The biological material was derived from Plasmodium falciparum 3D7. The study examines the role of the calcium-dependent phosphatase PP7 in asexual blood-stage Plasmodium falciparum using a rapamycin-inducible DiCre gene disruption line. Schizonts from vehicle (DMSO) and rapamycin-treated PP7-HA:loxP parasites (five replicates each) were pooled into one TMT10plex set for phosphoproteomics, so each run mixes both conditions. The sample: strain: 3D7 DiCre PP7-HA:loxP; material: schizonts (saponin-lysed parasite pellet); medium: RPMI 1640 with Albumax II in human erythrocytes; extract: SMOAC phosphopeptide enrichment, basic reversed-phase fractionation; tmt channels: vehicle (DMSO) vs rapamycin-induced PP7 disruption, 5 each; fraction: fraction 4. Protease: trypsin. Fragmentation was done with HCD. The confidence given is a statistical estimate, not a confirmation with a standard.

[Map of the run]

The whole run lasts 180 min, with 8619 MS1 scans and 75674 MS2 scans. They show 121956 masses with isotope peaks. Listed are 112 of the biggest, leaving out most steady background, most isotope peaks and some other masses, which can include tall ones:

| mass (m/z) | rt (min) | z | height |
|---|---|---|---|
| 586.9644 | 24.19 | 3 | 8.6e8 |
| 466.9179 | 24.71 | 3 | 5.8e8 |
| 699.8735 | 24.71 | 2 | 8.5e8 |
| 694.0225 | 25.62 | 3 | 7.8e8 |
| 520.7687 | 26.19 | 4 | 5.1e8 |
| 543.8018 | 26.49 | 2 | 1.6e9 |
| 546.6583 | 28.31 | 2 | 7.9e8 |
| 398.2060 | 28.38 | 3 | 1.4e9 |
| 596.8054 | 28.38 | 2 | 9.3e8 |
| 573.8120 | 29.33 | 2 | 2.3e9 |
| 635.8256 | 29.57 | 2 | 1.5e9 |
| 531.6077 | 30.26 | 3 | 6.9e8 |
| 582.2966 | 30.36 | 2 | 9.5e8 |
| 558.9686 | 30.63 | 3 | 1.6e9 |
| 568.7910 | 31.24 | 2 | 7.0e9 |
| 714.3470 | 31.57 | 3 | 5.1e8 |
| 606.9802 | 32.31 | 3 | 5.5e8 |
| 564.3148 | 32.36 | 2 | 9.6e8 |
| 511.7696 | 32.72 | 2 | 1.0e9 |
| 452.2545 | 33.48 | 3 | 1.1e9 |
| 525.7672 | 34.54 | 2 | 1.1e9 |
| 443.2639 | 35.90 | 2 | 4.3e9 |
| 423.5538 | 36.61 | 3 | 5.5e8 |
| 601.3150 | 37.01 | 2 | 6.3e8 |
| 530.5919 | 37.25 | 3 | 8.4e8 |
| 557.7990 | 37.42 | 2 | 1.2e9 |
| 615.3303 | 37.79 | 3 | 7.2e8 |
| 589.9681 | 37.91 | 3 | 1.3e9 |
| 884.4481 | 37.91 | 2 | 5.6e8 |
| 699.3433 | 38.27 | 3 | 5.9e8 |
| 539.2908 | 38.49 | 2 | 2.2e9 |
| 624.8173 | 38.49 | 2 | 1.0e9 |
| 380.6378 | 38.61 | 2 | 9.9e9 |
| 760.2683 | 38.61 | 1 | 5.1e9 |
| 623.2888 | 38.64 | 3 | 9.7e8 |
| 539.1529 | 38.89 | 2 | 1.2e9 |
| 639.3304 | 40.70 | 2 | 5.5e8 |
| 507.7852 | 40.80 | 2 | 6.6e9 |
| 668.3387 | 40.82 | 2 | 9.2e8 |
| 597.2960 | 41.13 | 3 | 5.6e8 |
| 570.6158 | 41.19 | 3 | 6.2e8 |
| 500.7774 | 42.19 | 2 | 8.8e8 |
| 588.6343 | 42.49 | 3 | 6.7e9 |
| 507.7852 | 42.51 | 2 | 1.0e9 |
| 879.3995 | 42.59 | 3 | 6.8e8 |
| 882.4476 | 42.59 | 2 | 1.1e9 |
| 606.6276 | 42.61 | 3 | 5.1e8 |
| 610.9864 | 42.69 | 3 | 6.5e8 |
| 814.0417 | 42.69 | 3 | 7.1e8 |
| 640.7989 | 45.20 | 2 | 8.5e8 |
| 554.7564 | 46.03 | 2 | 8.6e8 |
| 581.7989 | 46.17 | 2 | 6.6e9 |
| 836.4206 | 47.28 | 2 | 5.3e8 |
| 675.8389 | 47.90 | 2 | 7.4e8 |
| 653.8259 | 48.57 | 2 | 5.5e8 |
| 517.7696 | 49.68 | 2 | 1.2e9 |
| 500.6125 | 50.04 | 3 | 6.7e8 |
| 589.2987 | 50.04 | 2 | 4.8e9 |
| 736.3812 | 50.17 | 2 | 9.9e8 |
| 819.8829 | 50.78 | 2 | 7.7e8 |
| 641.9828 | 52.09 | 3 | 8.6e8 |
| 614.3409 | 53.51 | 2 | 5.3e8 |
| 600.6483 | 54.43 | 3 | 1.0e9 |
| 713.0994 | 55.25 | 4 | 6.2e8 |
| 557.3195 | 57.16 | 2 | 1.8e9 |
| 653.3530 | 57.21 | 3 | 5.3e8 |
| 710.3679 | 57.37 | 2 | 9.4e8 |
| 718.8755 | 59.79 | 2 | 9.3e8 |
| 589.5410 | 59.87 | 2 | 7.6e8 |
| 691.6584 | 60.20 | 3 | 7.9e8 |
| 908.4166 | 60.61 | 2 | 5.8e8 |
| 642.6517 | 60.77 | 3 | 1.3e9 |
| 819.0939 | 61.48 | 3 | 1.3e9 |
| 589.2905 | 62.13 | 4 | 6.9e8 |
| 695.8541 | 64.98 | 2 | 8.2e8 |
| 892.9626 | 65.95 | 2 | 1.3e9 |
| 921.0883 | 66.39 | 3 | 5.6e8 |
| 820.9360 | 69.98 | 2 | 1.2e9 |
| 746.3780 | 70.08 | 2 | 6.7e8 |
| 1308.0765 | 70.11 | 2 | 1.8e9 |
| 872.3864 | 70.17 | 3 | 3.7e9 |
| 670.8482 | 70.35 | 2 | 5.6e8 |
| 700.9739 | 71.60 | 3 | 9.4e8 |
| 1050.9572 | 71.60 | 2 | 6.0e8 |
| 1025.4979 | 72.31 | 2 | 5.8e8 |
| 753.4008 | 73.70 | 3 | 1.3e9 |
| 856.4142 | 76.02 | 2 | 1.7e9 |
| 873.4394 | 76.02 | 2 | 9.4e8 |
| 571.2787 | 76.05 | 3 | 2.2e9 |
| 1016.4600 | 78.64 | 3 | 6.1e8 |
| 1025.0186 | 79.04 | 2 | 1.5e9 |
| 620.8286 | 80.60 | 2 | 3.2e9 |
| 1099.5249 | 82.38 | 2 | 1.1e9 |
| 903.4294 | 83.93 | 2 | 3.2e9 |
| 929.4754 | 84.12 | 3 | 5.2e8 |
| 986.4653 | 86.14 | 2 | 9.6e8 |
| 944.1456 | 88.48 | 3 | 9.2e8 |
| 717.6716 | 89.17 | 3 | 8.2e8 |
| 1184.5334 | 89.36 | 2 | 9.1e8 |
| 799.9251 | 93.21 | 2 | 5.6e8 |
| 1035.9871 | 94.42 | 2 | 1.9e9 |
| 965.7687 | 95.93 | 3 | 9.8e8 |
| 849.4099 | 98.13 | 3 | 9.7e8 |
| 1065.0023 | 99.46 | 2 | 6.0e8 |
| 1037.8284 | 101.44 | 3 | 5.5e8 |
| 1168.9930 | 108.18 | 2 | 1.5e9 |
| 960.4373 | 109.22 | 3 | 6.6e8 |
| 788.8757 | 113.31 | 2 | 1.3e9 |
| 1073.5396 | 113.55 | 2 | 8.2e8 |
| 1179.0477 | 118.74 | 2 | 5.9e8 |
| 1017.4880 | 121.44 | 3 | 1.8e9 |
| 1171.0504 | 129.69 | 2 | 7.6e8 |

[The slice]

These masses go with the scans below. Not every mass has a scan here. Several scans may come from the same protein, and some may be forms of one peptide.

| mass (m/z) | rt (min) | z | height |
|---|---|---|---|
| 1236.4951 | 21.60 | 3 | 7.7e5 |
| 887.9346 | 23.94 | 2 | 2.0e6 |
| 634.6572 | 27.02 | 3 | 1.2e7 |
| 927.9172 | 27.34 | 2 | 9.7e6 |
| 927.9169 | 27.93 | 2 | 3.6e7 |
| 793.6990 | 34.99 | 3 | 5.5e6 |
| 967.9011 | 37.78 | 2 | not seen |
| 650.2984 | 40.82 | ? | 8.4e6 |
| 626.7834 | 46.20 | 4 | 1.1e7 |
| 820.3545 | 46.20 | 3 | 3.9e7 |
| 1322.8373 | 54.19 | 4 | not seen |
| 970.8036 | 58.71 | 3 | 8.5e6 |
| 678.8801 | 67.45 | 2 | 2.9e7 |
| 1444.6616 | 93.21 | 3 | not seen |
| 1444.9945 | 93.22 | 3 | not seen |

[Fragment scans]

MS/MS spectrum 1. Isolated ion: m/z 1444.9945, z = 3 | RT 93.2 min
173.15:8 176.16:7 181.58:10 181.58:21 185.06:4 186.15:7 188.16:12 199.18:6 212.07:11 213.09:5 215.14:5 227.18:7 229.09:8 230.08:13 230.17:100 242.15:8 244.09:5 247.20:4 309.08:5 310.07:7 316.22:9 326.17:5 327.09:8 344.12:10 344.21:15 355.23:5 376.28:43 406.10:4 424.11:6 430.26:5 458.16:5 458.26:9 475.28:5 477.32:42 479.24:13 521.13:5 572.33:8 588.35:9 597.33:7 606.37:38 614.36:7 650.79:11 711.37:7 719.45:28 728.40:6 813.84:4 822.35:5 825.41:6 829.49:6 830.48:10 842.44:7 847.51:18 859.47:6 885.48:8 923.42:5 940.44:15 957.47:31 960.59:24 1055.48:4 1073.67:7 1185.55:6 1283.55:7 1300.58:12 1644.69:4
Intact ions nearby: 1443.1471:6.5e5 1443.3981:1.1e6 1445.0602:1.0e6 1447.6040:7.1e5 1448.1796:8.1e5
Rank 1: (+229.16)-NNRNNDNNDNNDNNDNNDNNDNEETLIIQIETK(+229.16) via the M+1 peak (moderate, 75%); or (+229.16)-NNRNNDNNDNNDNNDNNDNNDN(+0.98)EETLIIQIETK(+229.16) (very low, 15%)
Protein: Uncharacterized protein (PF3D7_0415700, Q8I1T0)
Annotated peaks, taking the likeliest candidate:
173.15 8 ?
176.16 7 ?
181.58 10 ?
181.58 21 ?
185.06 4 ?
186.15 7 ?
188.16 12 ?
199.18 6 int LI-CO
212.07 11 ?
213.09 5 ?
215.14 5 int TL
227.18 7 int LI
229.09 8 int NN
230.08 13 int ND
230.17 100 cleaved tag
242.15 8 int IQ
244.09 5 int NE
247.20 4 ?
309.08 5 ?
310.07 7 ?
316.22 9 a1
326.17 5 ?
327.09 8 ?
344.12 10 int NND
344.21 15 b1
355.23 5 int IIQ
376.28 43 y1
406.10 4 ?
424.11 6 ?
430.26 5 a2
458.16 5 int NNDN
458.26 9 b2
475.28 5 ?
477.32 42 y2
479.24 13 b6++
521.13 5 ?
572.33 8 ?
588.35 9 y3-H2O
597.33 7 b3-NH3
606.37 38 y3
614.36 7 b3
650.79 11 b9++
711.37 7 b4-NH3
719.45 28 y4
728.40 6 b4
813.84 4 b12-NH3++
822.35 5 b12++
825.41 6 b5-NH3
829.49 6 y5-H2O
830.48 10 ?
842.44 7 b5
847.51 18 y5
859.47 6 ?
885.48 8 ?
923.42 5 ?
940.44 15 b6-NH3
957.47 31 b6
960.59 24 y6
1055.48 4 ?
1073.67 7 y7
1185.55 6 b8
1283.55 7 b9-NH3
1300.58 12 b9
1644.69 4 ?

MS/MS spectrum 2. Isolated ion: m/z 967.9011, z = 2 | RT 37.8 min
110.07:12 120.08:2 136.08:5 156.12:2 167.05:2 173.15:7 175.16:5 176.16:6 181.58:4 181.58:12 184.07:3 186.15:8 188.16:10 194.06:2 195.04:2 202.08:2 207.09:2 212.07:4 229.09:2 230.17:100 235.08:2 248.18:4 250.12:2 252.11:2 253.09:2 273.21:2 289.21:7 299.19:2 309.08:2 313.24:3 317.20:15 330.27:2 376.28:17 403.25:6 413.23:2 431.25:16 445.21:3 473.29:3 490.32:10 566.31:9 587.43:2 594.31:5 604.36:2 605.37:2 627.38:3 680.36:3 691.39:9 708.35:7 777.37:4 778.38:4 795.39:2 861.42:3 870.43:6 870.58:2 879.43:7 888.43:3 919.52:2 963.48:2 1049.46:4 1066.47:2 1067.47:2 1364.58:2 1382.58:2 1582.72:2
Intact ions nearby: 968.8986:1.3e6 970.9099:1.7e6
Rank 1: (+229.16)-SNYNSS(+79.97)S(+79.97)DSNNK(+229.16) (moderate, 70%); or (+229.16)-SNYNSSS(+79.97)DS(+79.97)NNK(+229.16) (very low, 10%); or (+229.16)-SNYNSS(+79.97)SDS(+79.97)NNK(+229.16) (very low, 5%); or (+229.16)-SNYNS(+79.97)S(+79.97)SDSNNK(+229.16) (very low, 5%)
Protein: CRAL/TRIO domain-containing protein, putative (PF3D7_0920700, Q8I2U6)
Annotated peaks, taking the likeliest candidate:
110.07 12 ?
120.08 2 ?
136.08 5 imm. Y
156.12 2 ?
167.05 2 ?
173.15 7 ?
175.16 5 ?
176.16 6 ?
181.58 4 ?
181.58 12 ?
184.07 3 ?
186.15 8 ?
188.16 10 ?
194.06 2 ?
195.04 2 ?
202.08 2 ?
207.09 2 ?
212.07 4 ?
229.09 2 ?
230.17 100 cleaved tag
235.08 2 ?
248.18 4 ?
250.12 2 ?
252.11 2 ?
253.09 2 ?
273.21 2 ?
289.21 7 a1
299.19 2 ?
309.08 2 ?
313.24 3 ?
317.20 15 b1
330.27 2 ?
376.28 17 y1
403.25 6 a2
413.23 2 b2-H2O
431.25 16 b2
445.21 3 ?
473.29 3 y2-NH3
490.32 10 y2
566.31 9 a3
587.43 2 ?
594.31 5 b3
604.36 2 y3
605.37 2 ?
627.38 3 ?
680.36 3 a4
691.39 9 y4
708.35 7 b4
777.37 4 b5-H2O
778.38 4 ?
795.39 2 b5
861.42 3 ?
870.43 6 ?
870.58 2 ?
879.43 7 ?
888.43 3 ?
919.52 2 ?
963.48 2 ?
1049.46 4 ?
1066.47 2 ?
1067.47 2 ?
1364.58 2 ?
1382.58 2 ?
1582.72 2 ?

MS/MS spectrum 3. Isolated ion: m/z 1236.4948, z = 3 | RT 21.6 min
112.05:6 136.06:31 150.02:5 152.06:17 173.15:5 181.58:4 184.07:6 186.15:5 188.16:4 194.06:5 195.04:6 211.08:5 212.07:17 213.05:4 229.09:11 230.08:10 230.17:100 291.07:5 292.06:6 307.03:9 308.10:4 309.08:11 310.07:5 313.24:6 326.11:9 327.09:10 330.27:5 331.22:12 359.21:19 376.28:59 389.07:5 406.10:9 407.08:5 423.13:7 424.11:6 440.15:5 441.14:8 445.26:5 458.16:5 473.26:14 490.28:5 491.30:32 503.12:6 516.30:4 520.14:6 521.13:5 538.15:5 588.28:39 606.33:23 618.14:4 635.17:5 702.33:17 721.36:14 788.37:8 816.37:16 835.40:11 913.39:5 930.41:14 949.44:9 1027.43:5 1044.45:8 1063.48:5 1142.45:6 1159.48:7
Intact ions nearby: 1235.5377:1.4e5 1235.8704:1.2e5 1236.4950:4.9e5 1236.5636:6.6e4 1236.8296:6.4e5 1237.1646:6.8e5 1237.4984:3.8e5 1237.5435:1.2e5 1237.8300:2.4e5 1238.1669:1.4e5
Rank 1: (+229.16)-ENDNNNNDNNDNNNNDNNNDNNNNDDDK(+229.16) (very high, 99%)
Protein: CRAL/TRIO domain-containing protein, putative (PF3D7_0920700, Q8I2U6)
Annotated peaks:
112.05 6 ?
136.06 31 ?
150.02 5 ?
152.06 17 ?
173.15 5 ?
181.58 4 ?
184.07 6 ?
186.15 5 ?
188.16 4 ?
194.06 5 ?
195.04 6 ?
211.08 5 ?
212.07 17 ?
213.05 4 ?
229.09 11 int NN
230.08 10 int ND
230.17 100 cleaved tag
291.07 5 ?
292.06 6 ?
307.03 9 ?
308.10 4 ?
309.08 11 ?
310.07 5 ?
313.24 6 ?
326.11 9 ?
327.09 10 ?
330.27 5 ?
331.22 12 a1
359.21 19 b1
376.28 59 y1
389.07 5 ?
406.10 9 ?
407.08 5 ?
423.13 7 ?
424.11 6 ?
440.15 5 ?
441.14 8 ?
445.26 5 a2
458.16 5 int NDNN
473.26 14 b2
490.28 5 ?
491.30 32 y2
503.12 6 ?
516.30 4 ?
520.14 6 ?
521.13 5 ?
538.15 5 ?
588.28 39 b3
606.33 23 y3
618.14 4 ?
635.17 5 ?
702.33 17 b4
721.36 14 y4
788.37 8 a5
816.37 16 b5
835.40 11 y5
913.39 5 b6-NH3
930.41 14 b6
949.44 9 y6
1027.43 5 b7-NH3
1044.45 8 b7
1063.48 5 y7
1142.45 6 b8-NH3
1159.48 7 b8

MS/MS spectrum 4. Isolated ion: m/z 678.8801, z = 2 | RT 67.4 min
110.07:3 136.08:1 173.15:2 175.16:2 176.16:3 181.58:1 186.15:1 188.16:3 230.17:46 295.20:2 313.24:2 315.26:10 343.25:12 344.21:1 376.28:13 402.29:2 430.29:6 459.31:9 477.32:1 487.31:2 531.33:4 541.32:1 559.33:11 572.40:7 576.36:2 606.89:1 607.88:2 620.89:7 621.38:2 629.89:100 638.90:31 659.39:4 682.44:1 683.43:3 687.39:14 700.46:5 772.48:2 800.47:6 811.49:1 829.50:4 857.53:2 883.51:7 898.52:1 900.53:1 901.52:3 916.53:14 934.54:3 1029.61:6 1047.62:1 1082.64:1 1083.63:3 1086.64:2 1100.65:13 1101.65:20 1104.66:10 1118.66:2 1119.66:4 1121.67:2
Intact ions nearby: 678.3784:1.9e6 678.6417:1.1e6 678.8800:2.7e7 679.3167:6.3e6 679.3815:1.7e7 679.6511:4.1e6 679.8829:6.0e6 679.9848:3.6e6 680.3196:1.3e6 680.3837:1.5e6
Rank 1: (+229.16)-LSEQLT(+79.97)K(+229.16) (high, 90%)
Protein: CRAL/TRIO domain-containing protein, putative (PF3D7_0920700, Q8I2U6)
Annotated peaks:
110.07 3 ?
136.08 1 ?
173.15 2 ?
175.16 2 ?
176.16 3 ?
181.58 1 ?
186.15 1 ?
188.16 3 ?
230.17 46 cleaved tag
295.20 2 ?
313.24 2 ?
315.26 10 a1
343.25 12 b1
344.21 1 ?
376.28 13 y1
402.29 2 a2
430.29 6 b2
459.31 9 y2-H3PO4
477.32 1 ?
487.31 2 ?
531.33 4 a3
541.32 1 b3-H2O
559.33 11 b3
572.40 7 y3-H3PO4
576.36 2 ?
606.89 1 ?
607.88 2 ?
620.89 7 ?
621.38 2 ?
629.89 100 parent-H3PO4++
638.90 31 ?
659.39 4 a4
682.44 1 ?
683.43 3 ?
687.39 14 b4
700.46 5 y4-H3PO4
772.48 2 a5
800.47 6 b5
811.49 1 ?
829.50 4 y5-H3PO4
857.53 2 ?
883.51 7 b6-H3PO4
898.52 1 ?
900.53 1 ?
901.52 3 ?
916.53 14 y6-H3PO4
934.54 3 ?
1029.61 6 ?
1047.62 1 ?
1082.64 1 ?
1083.63 3 ?
1086.64 2 ?
1100.65 13 ?
1101.65 20 ?
1104.66 10 ?
1118.66 2 ?
1119.66 4 ?
1121.67 2 ?

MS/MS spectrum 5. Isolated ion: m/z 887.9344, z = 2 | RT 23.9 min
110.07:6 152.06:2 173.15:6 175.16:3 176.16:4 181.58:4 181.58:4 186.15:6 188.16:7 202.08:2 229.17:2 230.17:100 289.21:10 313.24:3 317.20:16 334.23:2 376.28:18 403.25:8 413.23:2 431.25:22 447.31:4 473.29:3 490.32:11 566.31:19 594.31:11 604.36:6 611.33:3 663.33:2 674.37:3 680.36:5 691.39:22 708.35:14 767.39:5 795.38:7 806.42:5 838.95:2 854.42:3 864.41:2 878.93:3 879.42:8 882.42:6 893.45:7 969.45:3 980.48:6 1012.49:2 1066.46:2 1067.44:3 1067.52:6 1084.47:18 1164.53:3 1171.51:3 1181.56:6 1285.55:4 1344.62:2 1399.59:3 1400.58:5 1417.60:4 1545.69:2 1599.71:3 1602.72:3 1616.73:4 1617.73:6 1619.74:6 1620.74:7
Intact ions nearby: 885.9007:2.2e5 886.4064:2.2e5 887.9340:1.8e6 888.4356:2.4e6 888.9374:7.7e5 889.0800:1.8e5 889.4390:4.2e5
Rank 1: (+229.16)-SNYNSSSDSNNK(+229.16) (very high, 99%)
Protein: CRAL/TRIO domain-containing protein, putative (PF3D7_0920700, Q8I2U6)
Annotated peaks:
110.07 6 ?
152.06 2 ?
173.15 6 ?
175.16 3 ?
176.16 4 ?
181.58 4 ?
181.58 4 ?
186.15 6 ?
188.16 7 ?
202.08 2 int NS
229.17 2 ?
230.17 100 cleaved tag
289.21 10 a1
313.24 3 ?
317.20 16 b1
334.23 2 ?
376.28 18 y1
403.25 8 a2
413.23 2 b2-H2O
431.25 22 b2
447.31 4 ?
473.29 3 y2-NH3
490.32 11 y2
566.31 19 a3
594.31 11 b3
604.36 6 y3
611.33 3 ?
663.33 2 ?
674.37 3 y4-NH3
680.36 5 a4
691.39 22 y4
708.35 14 b4
767.39 5 a5
795.38 7 b5
806.42 5 y5
838.95 2 ?
854.42 3 a6
864.41 2 b6-H2O
878.93 3 parent-H2O++
879.42 8 parent-NH3++
882.42 6 b6
893.45 7 y6
969.45 3 b7
980.48 6 y7
1012.49 2 ?
1066.46 2 b8-H2O
1067.44 3 b8-NH3
1067.52 6 y8
1084.47 18 b8
1164.53 3 y9-NH3
1171.51 3 b9
1181.56 6 y9
1285.55 4 b10
1344.62 2 y10
1399.59 3 b11
1400.58 5 ?
1417.60 4 ?
1545.69 2 ?
1599.71 3 ?
1602.72 3 ?
1616.73 4 ?
1617.73 6 ?
1619.74 6 ?
1620.74 7 ?

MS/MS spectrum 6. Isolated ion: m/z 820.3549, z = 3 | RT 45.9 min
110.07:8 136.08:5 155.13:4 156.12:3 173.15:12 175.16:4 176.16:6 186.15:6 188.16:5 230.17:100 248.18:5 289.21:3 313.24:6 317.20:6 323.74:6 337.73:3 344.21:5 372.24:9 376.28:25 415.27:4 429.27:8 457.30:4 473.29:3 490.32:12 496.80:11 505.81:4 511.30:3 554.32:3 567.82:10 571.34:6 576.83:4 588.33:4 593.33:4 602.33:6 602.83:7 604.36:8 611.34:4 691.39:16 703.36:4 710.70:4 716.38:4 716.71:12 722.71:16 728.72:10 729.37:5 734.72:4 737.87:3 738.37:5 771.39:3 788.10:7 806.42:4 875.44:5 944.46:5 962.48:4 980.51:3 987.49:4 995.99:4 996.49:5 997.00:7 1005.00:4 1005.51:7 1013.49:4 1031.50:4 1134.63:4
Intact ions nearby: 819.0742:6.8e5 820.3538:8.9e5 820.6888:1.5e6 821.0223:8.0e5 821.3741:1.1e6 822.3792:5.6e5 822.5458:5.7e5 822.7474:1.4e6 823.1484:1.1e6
Compared with scan 5, this peptide measures about 684.19 Da heavier. Recurring here: that scan's b1, y1, y2, y3, y4 and y5.
Rank 1: (+229.16)-SK(+229.16)S(+79.97)NYNSS(+79.97)S(+79.97)DSNNK(+229.16) (low, 55%); or (+229.16)-SK(+229.16)S(+79.97)NYNS(+79.97)SS(+79.97)DSNNK(+229.16) (very low, 30%); or (+229.16)-SK(+229.16)S(+79.97)NYNS(+79.97)S(+79.97)SDSNNK(+229.16) (very low, 10%)
Protein: CRAL/TRIO domain-containing protein, putative (PF3D7_0920700, Q8I2U6)
Annotated peaks, taking the likeliest candidate:
110.07 8 ?
136.08 5 imm. Y
155.13 4 ?
156.12 3 ?
173.15 12 ?
175.16 4 ?
176.16 6 ?
186.15 6 ?
188.16 5 ?
230.17 100 cleaved tag
248.18 5 ?
289.21 3 a1
313.24 6 ?
317.20 6 b1
323.74 6 ?
337.73 3 b2++
344.21 5 ?
372.24 9 b3-H3PO4++
376.28 25 y1
415.27 4 ?
429.27 8 b4-H3PO4++
457.30 4 ?
473.29 3 y2-NH3
490.32 12 y2
496.80 11 ?
505.81 4 ?
511.30 3 ?
554.32 3 ?
567.82 10 b6-H3PO4++
571.34 6 ?
576.83 4 ?
588.33 4 ?
593.33 4 ?
602.33 6 ?
602.83 7 ?
604.36 8 y3
611.34 4 b7-H3PO4++
691.39 16 y4
703.36 4 ?
710.70 4 ?
716.38 4 ?
716.71 12 ?
722.71 16 ?
728.72 10 ?
729.37 5 ?
734.72 4 ?
737.87 3 ?
738.37 5 ?
771.39 3 ?
788.10 7 ?
806.42 4 y5
875.44 5 y6-H3PO4
944.46 5 ?
962.48 4 ?
980.51 3 ?
987.49 4 ?
995.99 4 ?
996.49 5 ?
997.00 7 ?
1005.00 4 ?
1005.51 7 ?
1013.49 4 ?
1031.50 4 ?
1134.63 4 b6-H3PO4

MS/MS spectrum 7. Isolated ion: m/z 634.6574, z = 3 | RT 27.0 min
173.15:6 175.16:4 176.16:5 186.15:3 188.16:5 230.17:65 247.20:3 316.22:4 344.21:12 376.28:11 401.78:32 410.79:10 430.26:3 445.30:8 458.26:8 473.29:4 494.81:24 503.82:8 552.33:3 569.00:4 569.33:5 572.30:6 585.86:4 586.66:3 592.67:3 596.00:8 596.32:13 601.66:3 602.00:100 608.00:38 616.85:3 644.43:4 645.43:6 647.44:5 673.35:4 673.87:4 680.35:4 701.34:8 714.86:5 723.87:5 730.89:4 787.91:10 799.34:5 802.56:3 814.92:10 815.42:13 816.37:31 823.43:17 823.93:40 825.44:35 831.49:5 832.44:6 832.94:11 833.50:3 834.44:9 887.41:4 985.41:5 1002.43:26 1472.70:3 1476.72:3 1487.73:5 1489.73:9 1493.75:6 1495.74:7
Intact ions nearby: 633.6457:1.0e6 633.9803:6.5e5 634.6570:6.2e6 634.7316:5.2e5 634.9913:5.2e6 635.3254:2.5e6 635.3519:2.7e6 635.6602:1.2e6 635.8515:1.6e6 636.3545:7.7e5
Rank 1: (+229.16)-NNNEDADK(+229.16)S(+79.97)K(+229.16) (very high, 99%)
Protein: CRAL/TRIO domain-containing protein, putative (PF3D7_0920700, Q8I2U6)
Annotated peaks:
173.15 6 ?
175.16 4 ?
176.16 5 ?
186.15 3 ?
188.16 5 ?
230.17 65 cleaved tag
247.20 3 ?
316.22 4 a1
344.21 12 b1
376.28 11 y1
401.78 32 y3-H3PO4++
410.79 10 ?
430.26 3 a2
445.30 8 y2-H3PO4
458.26 8 b2
473.29 4 int DK(+229.16)
494.81 24 y5-H3PO4++
503.82 8 ?
552.33 3 y6-H3PO4++
569.00 4 ?
569.33 5 ?
572.30 6 b3
585.86 4 ?
586.66 3 ?
592.67 3 ?
596.00 8 ?
596.32 13 ?
601.66 3 ?
602.00 100 parent-H3PO4+++
608.00 38 ?
616.85 3 y7-H3PO4++
644.43 4 ?
645.43 6 ?
647.44 5 ?
673.35 4 a4
673.87 4 y8-H3PO4++
680.35 4 b8++
701.34 8 b4
714.86 5 b9-H3PO4++
723.87 5 ?
730.89 4 y9-H3PO4++
787.91 10 ?
799.34 5 b5-NH3
802.56 3 y3-H3PO4
814.92 10 ?
815.42 13 ?
816.37 31 b5
823.43 17 ?
823.93 40 ?
825.44 35 ?
831.49 5 ?
832.44 6 ?
832.94 11 ?
833.50 3 ?
834.44 9 ?
887.41 4 b6
985.41 5 b7-NH3
1002.43 26 b7
1472.70 3 ?
1476.72 3 ?
1487.73 5 ?
1489.73 9 ?
1493.75 6 ?
1495.74 7 ?

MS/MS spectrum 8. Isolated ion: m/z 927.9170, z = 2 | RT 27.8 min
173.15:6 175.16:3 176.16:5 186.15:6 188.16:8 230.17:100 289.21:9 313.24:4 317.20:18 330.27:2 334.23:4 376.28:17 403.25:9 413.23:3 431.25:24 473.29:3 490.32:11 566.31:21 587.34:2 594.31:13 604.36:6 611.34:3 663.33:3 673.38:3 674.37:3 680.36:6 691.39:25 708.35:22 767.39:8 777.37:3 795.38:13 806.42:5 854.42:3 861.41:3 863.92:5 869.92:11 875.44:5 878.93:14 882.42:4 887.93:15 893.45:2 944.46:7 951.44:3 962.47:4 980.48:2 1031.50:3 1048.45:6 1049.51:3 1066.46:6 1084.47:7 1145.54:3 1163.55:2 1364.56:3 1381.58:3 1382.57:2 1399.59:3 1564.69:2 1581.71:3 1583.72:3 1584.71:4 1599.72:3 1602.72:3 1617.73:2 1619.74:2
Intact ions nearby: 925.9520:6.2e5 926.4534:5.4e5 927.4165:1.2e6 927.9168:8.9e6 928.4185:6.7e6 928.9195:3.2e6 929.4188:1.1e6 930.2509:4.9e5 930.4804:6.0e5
Relative to scan 5, the neutral mass is about 79.97 Da heavier. Shared peaks include scan 5's b4, b5, b6, y1, y2, y3, y4 and y5.
Rank 1: (+229.16)-SNYNSSS(+79.97)DSNNK(+229.16) (high, 90%); or (+229.16)-SNYNSS(+79.97)SDSNNK(+229.16) (very low, 5%)
Protein: CRAL/TRIO domain-containing protein, putative (PF3D7_0920700, Q8I2U6)
Annotated peaks, taking the likeliest candidate:
173.15 6 ?
175.16 3 ?
176.16 5 ?
186.15 6 ?
188.16 8 ?
230.17 100 cleaved tag
289.21 9 a1
313.24 4 ?
317.20 18 b1
330.27 2 ?
334.23 4 ?
376.28 17 y1
403.25 9 a2
413.23 3 b2-H2O
431.25 24 b2
473.29 3 y2-NH3
490.32 11 y2
566.31 21 a3
587.34 2 y3-NH3
594.31 13 b3
604.36 6 y3
611.34 3 ?
663.33 3 ?
673.38 3 y4-H2O
674.37 3 y4-NH3
680.36 6 a4
691.39 25 y4
708.35 22 b4
767.39 8 a5
777.37 3 b5-H2O
795.38 13 b5
806.42 5 y5
854.42 3 a6
861.41 3 ?
863.92 5 ?
869.92 11 ?
875.44 5 y6-H3PO4
878.93 14 parent-H3PO4++
882.42 4 b6
887.93 15 ?
893.45 2 ?
944.46 7 ?
951.44 3 b7-H3PO4
962.47 4 y7-H3PO4
980.48 2 ?
1031.50 3 ?
1048.45 6 ?
1049.51 3 y8-H3PO4
1066.46 6 b8-H3PO4
1084.47 7 ?
1145.54 3 ?
1163.55 2 y9-H3PO4
1364.56 3 ?
1381.58 3 b11-H3PO4
1382.57 2 ?
1399.59 3 ?
1564.69 2 ?
1581.71 3 ?
1583.72 3 ?
1584.71 4 ?
1599.72 3 ?
1602.72 3 ?
1617.73 2 ?
1619.74 2 ?

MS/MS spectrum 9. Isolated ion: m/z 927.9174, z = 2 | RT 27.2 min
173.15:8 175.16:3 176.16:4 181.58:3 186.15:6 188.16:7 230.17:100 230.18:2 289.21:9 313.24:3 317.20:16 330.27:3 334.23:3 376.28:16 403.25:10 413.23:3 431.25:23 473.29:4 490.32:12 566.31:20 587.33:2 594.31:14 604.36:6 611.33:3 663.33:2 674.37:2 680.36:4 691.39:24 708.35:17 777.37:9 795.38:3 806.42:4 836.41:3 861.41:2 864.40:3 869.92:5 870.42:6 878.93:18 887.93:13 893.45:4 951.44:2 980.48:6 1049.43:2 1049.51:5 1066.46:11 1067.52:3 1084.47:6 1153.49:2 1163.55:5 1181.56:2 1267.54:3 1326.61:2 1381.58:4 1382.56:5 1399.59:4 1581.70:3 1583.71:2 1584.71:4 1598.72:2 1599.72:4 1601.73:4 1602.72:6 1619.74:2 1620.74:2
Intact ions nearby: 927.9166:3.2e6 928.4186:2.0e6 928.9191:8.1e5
Same precursor as scan 8. A modification may sit on another residue here, which would move the fragments between the two sites. Recurring here: that scan's b2, b3, b4, y1, y2, y3, y4 and y5.
Rank 1: (+229.16)-SNYNS(+79.97)SSDSNNK(+229.16) (moderate, 65%); or (+229.16)-SNYNSS(+79.97)SDSNNK(+229.16) (very low, 30%)
Protein: CRAL/TRIO domain-containing protein, putative (PF3D7_0920700, Q8I2U6)
Annotated peaks, taking the likeliest candidate:
173.15 8 ?
175.16 3 ?
176.16 4 ?
181.58 3 ?
186.15 6 ?
188.16 7 ?
230.17 100 cleaved tag
230.18 2 ?
289.21 9 a1
313.24 3 ?
317.20 16 b1
330.27 3 ?
334.23 3 ?
376.28 16 y1
403.25 10 a2
413.23 3 b2-H2O
431.25 23 b2
473.29 4 y2-NH3
490.32 12 y2
566.31 20 a3
587.33 2 y3-NH3
594.31 14 b3
604.36 6 y3
611.33 3 ?
663.33 2 ?
674.37 2 y4-NH3
680.36 4 a4
691.39 24 y4
708.35 17 b4
777.37 9 b5-H3PO4
795.38 3 ?
806.42 4 y5
836.41 3 ?
861.41 2 ?
864.40 3 b6-H3PO4
869.92 5 ?
870.42 6 ?
878.93 18 parent-H3PO4++
887.93 13 ?
893.45 4 y6
951.44 2 b7-H3PO4
980.48 6 y7
1049.43 2 ?
1049.51 5 y8-H3PO4
1066.46 11 b8-H3PO4
1067.52 3 ?
1084.47 6 ?
1153.49 2 b9-H3PO4
1163.55 5 y9-H3PO4
1181.56 2 ?
1267.54 3 b10-H3PO4
1326.61 2 y10-H3PO4
1381.58 4 b11-H3PO4
1382.56 5 ?
1399.59 4 ?
1581.70 3 ?
1583.71 2 ?
1584.71 4 ?
1598.72 2 ?
1599.72 4 ?
1601.73 4 ?
1602.72 6 ?
1619.74 2 ?
1620.74 2 ?

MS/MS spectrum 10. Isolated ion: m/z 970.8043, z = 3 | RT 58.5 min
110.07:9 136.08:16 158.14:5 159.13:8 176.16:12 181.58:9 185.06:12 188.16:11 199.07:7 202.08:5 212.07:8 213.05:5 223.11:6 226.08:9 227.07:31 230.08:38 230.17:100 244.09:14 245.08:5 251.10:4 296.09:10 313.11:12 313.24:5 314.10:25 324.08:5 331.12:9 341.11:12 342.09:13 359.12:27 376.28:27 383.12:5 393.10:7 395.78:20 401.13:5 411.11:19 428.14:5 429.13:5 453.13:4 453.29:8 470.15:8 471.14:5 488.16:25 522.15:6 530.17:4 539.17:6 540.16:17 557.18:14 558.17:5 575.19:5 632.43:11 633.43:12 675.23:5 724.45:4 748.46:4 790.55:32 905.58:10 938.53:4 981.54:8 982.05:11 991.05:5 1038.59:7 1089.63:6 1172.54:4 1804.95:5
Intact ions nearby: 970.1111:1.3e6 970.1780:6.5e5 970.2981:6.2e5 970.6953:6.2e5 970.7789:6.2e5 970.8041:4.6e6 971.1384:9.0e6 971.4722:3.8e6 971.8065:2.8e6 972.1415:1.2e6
Rank 1: (+42.01)-SDNESYISAENNK(+229.16)S(+79.97)DDGK(+229.16)K(+229.16) (moderate, 75%); or (+42.01)-SDNESYIS(+79.97)AENNK(+229.16)SDDGK(+229.16)K(+229.16) (very low, 20%)
Protein: CRAL/TRIO domain-containing protein, putative (PF3D7_0920700, Q8I2U6)
Annotated peaks, taking the likeliest candidate:
110.07 9 ?
136.08 16 imm. Y
158.14 5 ?
159.13 8 ?
176.16 12 ?
181.58 9 ?
185.06 12 ?
188.16 11 ?
199.07 7 ?
202.08 5 ?
212.07 8 ?
213.05 5 ?
223.11 6 ?
226.08 9 ?
227.07 31 b2-H2O
230.08 38 ?
230.17 100 cleaved tag
244.09 14 ?
245.08 5 b2
251.10 4 ?
296.09 10 ?
313.11 12 ?
313.24 5 ?
314.10 25 ?
324.08 5 ?
331.12 9 a3
341.11 12 b3-H2O
342.09 13 b3-NH3
359.12 27 b3
376.28 27 y1
383.12 5 ?
393.10 7 ?
395.78 20 y3++
401.13 5 ?
411.11 19 ?
428.14 5 ?
429.13 5 ?
453.13 4 ?
453.29 8 y4++
470.15 8 b4-H2O
471.14 5 b4-NH3
488.16 25 b4
522.15 6 ?
530.17 4 ?
539.17 6 ?
540.16 17 ?
557.18 14 b5-H2O
558.17 5 b5-NH3
575.19 5 b5
632.43 11 ?
633.43 12 ?
675.23 5 ?
724.45 4 ?
748.46 4 ?
790.55 32 y3
905.58 10 y4
938.53 4 ?
981.54 8 y12-H3PO4++
982.05 11 y12-H3PO4++ isotope
991.05 5 ?
1038.59 7 ?
1089.63 6 y6-H3PO4
1172.54 4 ?
1804.95 5 ?

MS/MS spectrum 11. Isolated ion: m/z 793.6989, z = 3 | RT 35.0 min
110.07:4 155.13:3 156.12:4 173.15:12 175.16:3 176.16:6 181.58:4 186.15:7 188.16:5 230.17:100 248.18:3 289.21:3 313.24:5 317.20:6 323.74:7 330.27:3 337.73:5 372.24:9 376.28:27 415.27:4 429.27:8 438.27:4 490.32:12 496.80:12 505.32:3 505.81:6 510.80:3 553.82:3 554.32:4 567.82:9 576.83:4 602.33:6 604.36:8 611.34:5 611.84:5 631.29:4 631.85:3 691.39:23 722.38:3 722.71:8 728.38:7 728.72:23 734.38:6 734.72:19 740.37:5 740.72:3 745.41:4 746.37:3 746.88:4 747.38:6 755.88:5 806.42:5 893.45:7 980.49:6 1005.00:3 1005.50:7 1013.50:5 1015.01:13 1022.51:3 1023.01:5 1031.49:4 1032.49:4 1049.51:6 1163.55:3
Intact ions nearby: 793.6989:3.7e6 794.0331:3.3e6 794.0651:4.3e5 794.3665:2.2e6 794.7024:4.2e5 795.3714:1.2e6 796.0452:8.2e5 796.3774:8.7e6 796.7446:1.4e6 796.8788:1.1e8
Relative to scan 8, the neutral mass is about 524.26 Da heavier. Shared peaks include that scan's b1, y1, y2, y3, y4 and y5.
Rank 1: (+229.16)-SK(+229.16)S(+79.97)NYNSS(+79.97)SDSNNK(+229.16) (low, 55%); or (+229.16)-SK(+229.16)S(+79.97)NYNS(+79.97)SSDSNNK(+229.16) (very low, 35%); or (+229.16)-SK(+229.16)S(+79.97)NYNSSS(+79.97)DSNNK(+229.16) (very low, 5%)
Protein: CRAL/TRIO domain-containing protein, putative (PF3D7_0920700, Q8I2U6)
Annotated peaks, taking the likeliest candidate:
110.07 4 ?
155.13 3 ?
156.12 4 ?
173.15 12 ?
175.16 3 ?
176.16 6 ?
181.58 4 ?
186.15 7 ?
188.16 5 ?
230.17 100 cleaved tag
248.18 3 ?
289.21 3 a1
313.24 5 ?
317.20 6 b1
323.74 7 ?
330.27 3 ?
337.73 5 b2++
372.24 9 b3-H3PO4++
376.28 27 y1
415.27 4 ?
429.27 8 b4-H3PO4++
438.27 4 ?
490.32 12 y2
496.80 12 ?
505.32 3 ?
505.81 6 ?
510.80 3 b5-H3PO4++
553.82 3 ?
554.32 4 ?
567.82 9 b6-H3PO4++
576.83 4 ?
602.33 6 ?
604.36 8 y3
611.34 5 b7-H3PO4++
611.84 5 b7-H3PO4++ isotope
631.29 4 ?
631.85 3 ?
691.39 23 y4
722.38 3 ?
722.71 8 ?
728.38 7 ?
728.72 23 ?
734.38 6 ?
734.72 19 ?
740.37 5 ?
740.72 3 ?
745.41 4 ?
746.37 3 ?
746.88 4 ?
747.38 6 ?
755.88 5 ?
806.42 5 y5
893.45 7 y6
980.49 6 ?
1005.00 3 ?
1005.50 7 ?
1013.50 5 ?
1015.01 13 ?
1022.51 3 ?
1023.01 5 ?
1031.49 4 ?
1032.49 4 ?
1049.51 6 y8-H3PO4
1163.55 3 y9-H3PO4

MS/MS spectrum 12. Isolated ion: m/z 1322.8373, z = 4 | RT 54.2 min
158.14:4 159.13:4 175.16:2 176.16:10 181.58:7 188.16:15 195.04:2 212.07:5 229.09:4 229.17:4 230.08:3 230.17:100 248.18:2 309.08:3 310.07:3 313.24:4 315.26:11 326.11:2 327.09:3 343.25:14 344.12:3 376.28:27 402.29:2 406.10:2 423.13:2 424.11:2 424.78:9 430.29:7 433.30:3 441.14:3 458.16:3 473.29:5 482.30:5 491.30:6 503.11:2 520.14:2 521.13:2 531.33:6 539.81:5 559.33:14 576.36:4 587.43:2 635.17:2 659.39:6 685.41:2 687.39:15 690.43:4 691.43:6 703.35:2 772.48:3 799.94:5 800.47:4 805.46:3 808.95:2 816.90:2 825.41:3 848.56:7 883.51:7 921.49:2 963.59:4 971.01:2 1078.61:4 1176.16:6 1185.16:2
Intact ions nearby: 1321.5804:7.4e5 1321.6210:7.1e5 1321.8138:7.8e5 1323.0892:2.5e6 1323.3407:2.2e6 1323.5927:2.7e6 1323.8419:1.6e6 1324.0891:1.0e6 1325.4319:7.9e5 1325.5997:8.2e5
Against scan 4, the neutral mass is about 3931.57 Da heavier. Recurring here: that scan's b1, b2, b3, b4, b5 and y1.
Rank 1: (+229.16)-LSEQLT(+79.97)K(+229.16)ENDNNNNDNNDNNNNDNNNDNNNNDDDK(+229.16)DK(+229.16) (high, 90%)
Protein: CRAL/TRIO domain-containing protein, putative (PF3D7_0920700, Q8I2U6)
Annotated peaks:
158.14 4 ?
159.13 4 ?
175.16 2 ?
176.16 10 ?
181.58 7 ?
188.16 15 ?
195.04 2 ?
212.07 5 ?
229.09 4 int NN
229.17 4 ?
230.08 3 int ND
230.17 100 cleaved tag
248.18 2 ?
309.08 3 ?
310.07 3 ?
313.24 4 ?
315.26 11 a1
326.11 2 ?
327.09 3 ?
343.25 14 b1
344.12 3 int NDN
376.28 27 y1
402.29 2 a2
406.10 2 ?
423.13 2 ?
424.11 2 ?
424.78 9 y3++
430.29 7 b2
433.30 3 ?
441.14 3 ?
458.16 3 int NDNN
473.29 5 y2-H2O
482.30 5 y4++
491.30 6 y2
503.11 2 ?
520.14 2 ?
521.13 2 ?
531.33 6 a3
539.81 5 y5++
559.33 14 b3
576.36 4 ?
587.43 2 ?
635.17 2 ?
659.39 6 a4
685.41 2 b8-H3PO4++
687.39 15 b4
690.43 4 ?
691.43 6 ?
703.35 2 int DDDK(+229.16)
772.48 3 a5
799.94 5 b10-H3PO4++
800.47 4 b5
805.46 3 ?
808.95 2 ?
816.90 2 y10-NH3++
825.41 3 y10++
848.56 7 y3
883.51 7 b6-H3PO4
921.49 2 ?
963.59 4 y4
971.01 2 b13-H3PO4++
1078.61 4 y5
1176.16 6 ?
1185.16 2 ?

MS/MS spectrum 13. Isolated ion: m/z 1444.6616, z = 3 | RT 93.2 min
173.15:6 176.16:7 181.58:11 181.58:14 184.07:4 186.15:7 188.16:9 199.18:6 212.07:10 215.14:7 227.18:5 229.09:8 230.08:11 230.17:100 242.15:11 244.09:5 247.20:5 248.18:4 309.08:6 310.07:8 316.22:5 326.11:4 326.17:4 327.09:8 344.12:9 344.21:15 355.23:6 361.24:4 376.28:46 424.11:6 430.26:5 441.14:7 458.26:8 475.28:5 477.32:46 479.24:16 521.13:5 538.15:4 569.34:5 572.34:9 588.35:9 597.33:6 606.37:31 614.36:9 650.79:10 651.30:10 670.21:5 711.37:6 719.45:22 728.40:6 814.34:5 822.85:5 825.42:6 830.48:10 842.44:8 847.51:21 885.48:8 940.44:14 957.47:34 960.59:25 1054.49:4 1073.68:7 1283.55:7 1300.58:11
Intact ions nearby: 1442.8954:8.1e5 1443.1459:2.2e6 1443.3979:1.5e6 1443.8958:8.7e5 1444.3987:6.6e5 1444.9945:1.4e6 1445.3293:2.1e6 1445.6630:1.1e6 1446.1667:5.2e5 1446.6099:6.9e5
Rank 1: (+229.16)-NNRNNDNNDNNDNNDNNDNNDNEETLIIQIETK(+229.16) (high, 90%)
Protein: Uncharacterized protein (PF3D7_0415700, Q8I1T0)
Annotated peaks:
173.15 6 ?
176.16 7 ?
181.58 11 ?
181.58 14 ?
184.07 4 ?
186.15 7 ?
188.16 9 ?
199.18 6 int LI-CO
212.07 10 ?
215.14 7 int TL
227.18 5 int LI
229.09 8 int NN
230.08 11 int ND
230.17 100 cleaved tag
242.15 11 int IQ
244.09 5 int NE
247.20 5 ?
248.18 4 ?
309.08 6 ?
310.07 8 ?
316.22 5 a1
326.11 4 ?
326.17 4 ?
327.09 8 ?
344.12 9 int NND
344.21 15 b1
355.23 6 int IIQ
361.24 4 ?
376.28 46 y1
424.11 6 ?
430.26 5 a2
441.14 7 ?
458.26 8 b2
475.28 5 ?
477.32 46 y2
479.24 16 b6++
521.13 5 ?
538.15 4 ?
569.34 5 ?
572.34 9 ?
588.35 9 y3-H2O
597.33 6 b3-NH3
606.37 31 y3
614.36 9 b3
650.79 10 b9++
651.30 10 b9++ isotope
670.21 5 ?
711.37 6 b4-NH3
719.45 22 y4
728.40 6 b4
814.34 5 ?
822.85 5 ?
825.42 6 b5-NH3
830.48 10 ?
842.44 8 b5
847.51 21 y5
885.48 8 ?
940.44 14 b6-NH3
957.47 34 b6
960.59 25 y6
1054.49 4 b7-NH3
1073.68 7 y7
1283.55 7 b9-NH3
1300.58 11 b9

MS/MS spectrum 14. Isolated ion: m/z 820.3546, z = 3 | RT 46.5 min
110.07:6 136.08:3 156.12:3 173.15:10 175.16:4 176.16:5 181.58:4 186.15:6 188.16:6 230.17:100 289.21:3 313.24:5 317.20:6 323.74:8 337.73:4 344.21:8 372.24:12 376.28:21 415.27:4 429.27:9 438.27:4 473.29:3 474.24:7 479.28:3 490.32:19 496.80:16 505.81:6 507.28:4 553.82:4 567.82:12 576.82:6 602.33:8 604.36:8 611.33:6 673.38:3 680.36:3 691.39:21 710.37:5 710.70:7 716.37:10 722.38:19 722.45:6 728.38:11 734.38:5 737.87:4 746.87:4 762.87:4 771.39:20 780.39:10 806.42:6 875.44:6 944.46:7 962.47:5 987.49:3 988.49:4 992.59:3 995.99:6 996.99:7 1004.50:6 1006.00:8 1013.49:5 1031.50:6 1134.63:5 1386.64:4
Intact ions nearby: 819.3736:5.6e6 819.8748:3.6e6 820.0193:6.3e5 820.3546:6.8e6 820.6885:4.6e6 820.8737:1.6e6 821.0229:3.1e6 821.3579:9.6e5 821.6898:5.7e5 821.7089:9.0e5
Rank 1: (+229.16)-SK(+229.16)S(+79.97)NYNSS(+79.97)S(+79.97)DSNNK(+229.16) (low, 45%); or (+229.16)-SK(+229.16)S(+79.97)NYNS(+79.97)SS(+79.97)DSNNK(+229.16) (low, 40%); or (+229.16)-SK(+229.16)S(+79.97)NYNS(+79.97)S(+79.97)SDSNNK(+229.16) (very low, 10%)
Protein: CRAL/TRIO domain-containing protein, putative (PF3D7_0920700, Q8I2U6)
Annotated peaks, taking the likeliest candidate:
110.07 6 ?
136.08 3 imm. Y
156.12 3 ?
173.15 10 ?
175.16 4 ?
176.16 5 ?
181.58 4 ?
186.15 6 ?
188.16 6 ?
230.17 100 cleaved tag
289.21 3 a1
313.24 5 ?
317.20 6 b1
323.74 8 ?
337.73 4 b2++
344.21 8 ?
372.24 12 b3-H3PO4++
376.28 21 y1
415.27 4 ?
429.27 9 b4-H3PO4++
438.27 4 ?
473.29 3 y2-NH3
474.24 7 ?
479.28 3 ?
490.32 19 y2
496.80 16 ?
505.81 6 ?
507.28 4 ?
553.82 4 ?
567.82 12 b6-H3PO4++
576.82 6 ?
602.33 8 ?
604.36 8 y3
611.33 6 b7-H3PO4++
673.38 3 y4-H2O
680.36 3 ?
691.39 21 y4
710.37 5 ?
710.70 7 ?
716.37 10 ?
722.38 19 ?
722.45 6 ?
728.38 11 ?
734.38 5 ?
737.87 4 ?
746.87 4 ?
762.87 4 ?
771.39 20 ?
780.39 10 ?
806.42 6 y5
875.44 6 y6-H3PO4
944.46 7 ?
962.47 5 ?
987.49 3 ?
988.49 4 ?
992.59 3 ?
995.99 6 ?
996.99 7 ?
1004.50 6 ?
1006.00 8 ?
1013.49 5 ?
1031.50 6 ?
1134.63 5 b6-H3PO4
1386.64 4 ?

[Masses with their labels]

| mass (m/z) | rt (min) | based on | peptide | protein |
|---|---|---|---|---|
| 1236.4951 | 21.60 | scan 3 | (+229.16)-ENDNNNNDNNDNNNNDNNNDNNNNDDDK(+229.16) | CRAL/TRIO domain-containing protein, putative (Q8I2U6) |
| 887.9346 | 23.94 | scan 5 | (+229.16)-SNYNSSSDSNNK(+229.16) | CRAL/TRIO domain-containing protein, putative (Q8I2U6) |
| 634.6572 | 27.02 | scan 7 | (+229.16)-NNNEDADK(+229.16)S(+79.97)K(+229.16) | CRAL/TRIO domain-containing protein, putative (Q8I2U6) |
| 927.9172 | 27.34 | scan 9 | (+229.16)-SNYNS(+79.97)SSDSNNK(+229.16) (site uncertain) | CRAL/TRIO domain-containing protein, putative (Q8I2U6) |
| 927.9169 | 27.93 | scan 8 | (+229.16)-SNYNSSS(+79.97)DSNNK(+229.16) (site uncertain) | CRAL/TRIO domain-containing protein, putative (Q8I2U6) |
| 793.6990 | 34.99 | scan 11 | (+229.16)-SK(+229.16)S(+79.97)NYNSS(+79.97)SDSNNK(+229.16) (site uncertain) | CRAL/TRIO domain-containing protein, putative (Q8I2U6) |
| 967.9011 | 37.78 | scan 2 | (+229.16)-SNYNSS(+79.97)S(+79.97)DSNNK(+229.16) (site uncertain) | CRAL/TRIO domain-containing protein, putative (Q8I2U6) |
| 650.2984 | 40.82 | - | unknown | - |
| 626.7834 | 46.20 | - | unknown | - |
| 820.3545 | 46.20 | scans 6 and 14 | (+229.16)-SK(+229.16)S(+79.97)NYNSS(+79.97)S(+79.97)DSNNK(+229.16) (site uncertain) | CRAL/TRIO domain-containing protein, putative (Q8I2U6) |
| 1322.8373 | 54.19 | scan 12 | (+229.16)-LSEQLT(+79.97)K(+229.16)ENDNNNNDNNDNNNNDNNNDNNNNDDDK(+229.16)DK(+229.16) | CRAL/TRIO domain-containing protein, putative (Q8I2U6) |
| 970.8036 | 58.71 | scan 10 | (+42.01)-SDNESYISAENNK(+229.16)S(+79.97)DDGK(+229.16)K(+229.16) (site uncertain) | CRAL/TRIO domain-containing protein, putative (Q8I2U6) |
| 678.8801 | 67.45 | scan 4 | (+229.16)-LSEQLT(+79.97)K(+229.16) | CRAL/TRIO domain-containing protein, putative (Q8I2U6) |
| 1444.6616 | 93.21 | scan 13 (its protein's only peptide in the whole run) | (+229.16)-NNRNNDNNDNNDNNDNNDNNDNEETLIIQIETK(+229.16) | Uncharacterized protein (Q8I1T0) (rests on one peptide) |
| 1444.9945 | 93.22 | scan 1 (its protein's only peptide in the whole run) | (+229.16)-NNRNNDNNDNNDNNDNNDNNDNEETLIIQIETK(+229.16) via the M+1 peak (uncertain) | Uncharacterized protein (Q8I1T0) (rests on one peptide) |

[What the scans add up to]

- Scans 2, 3, 4, 5, 6, 7, 8, 9, 10, 11, 12 and 14: 7 peptides of CRAL/TRIO domain-containing protein, putative (PF3D7_0920700, Q8I2U6). These scans cover residues 2-20, 266-302 and 415-436 of its 593 residues.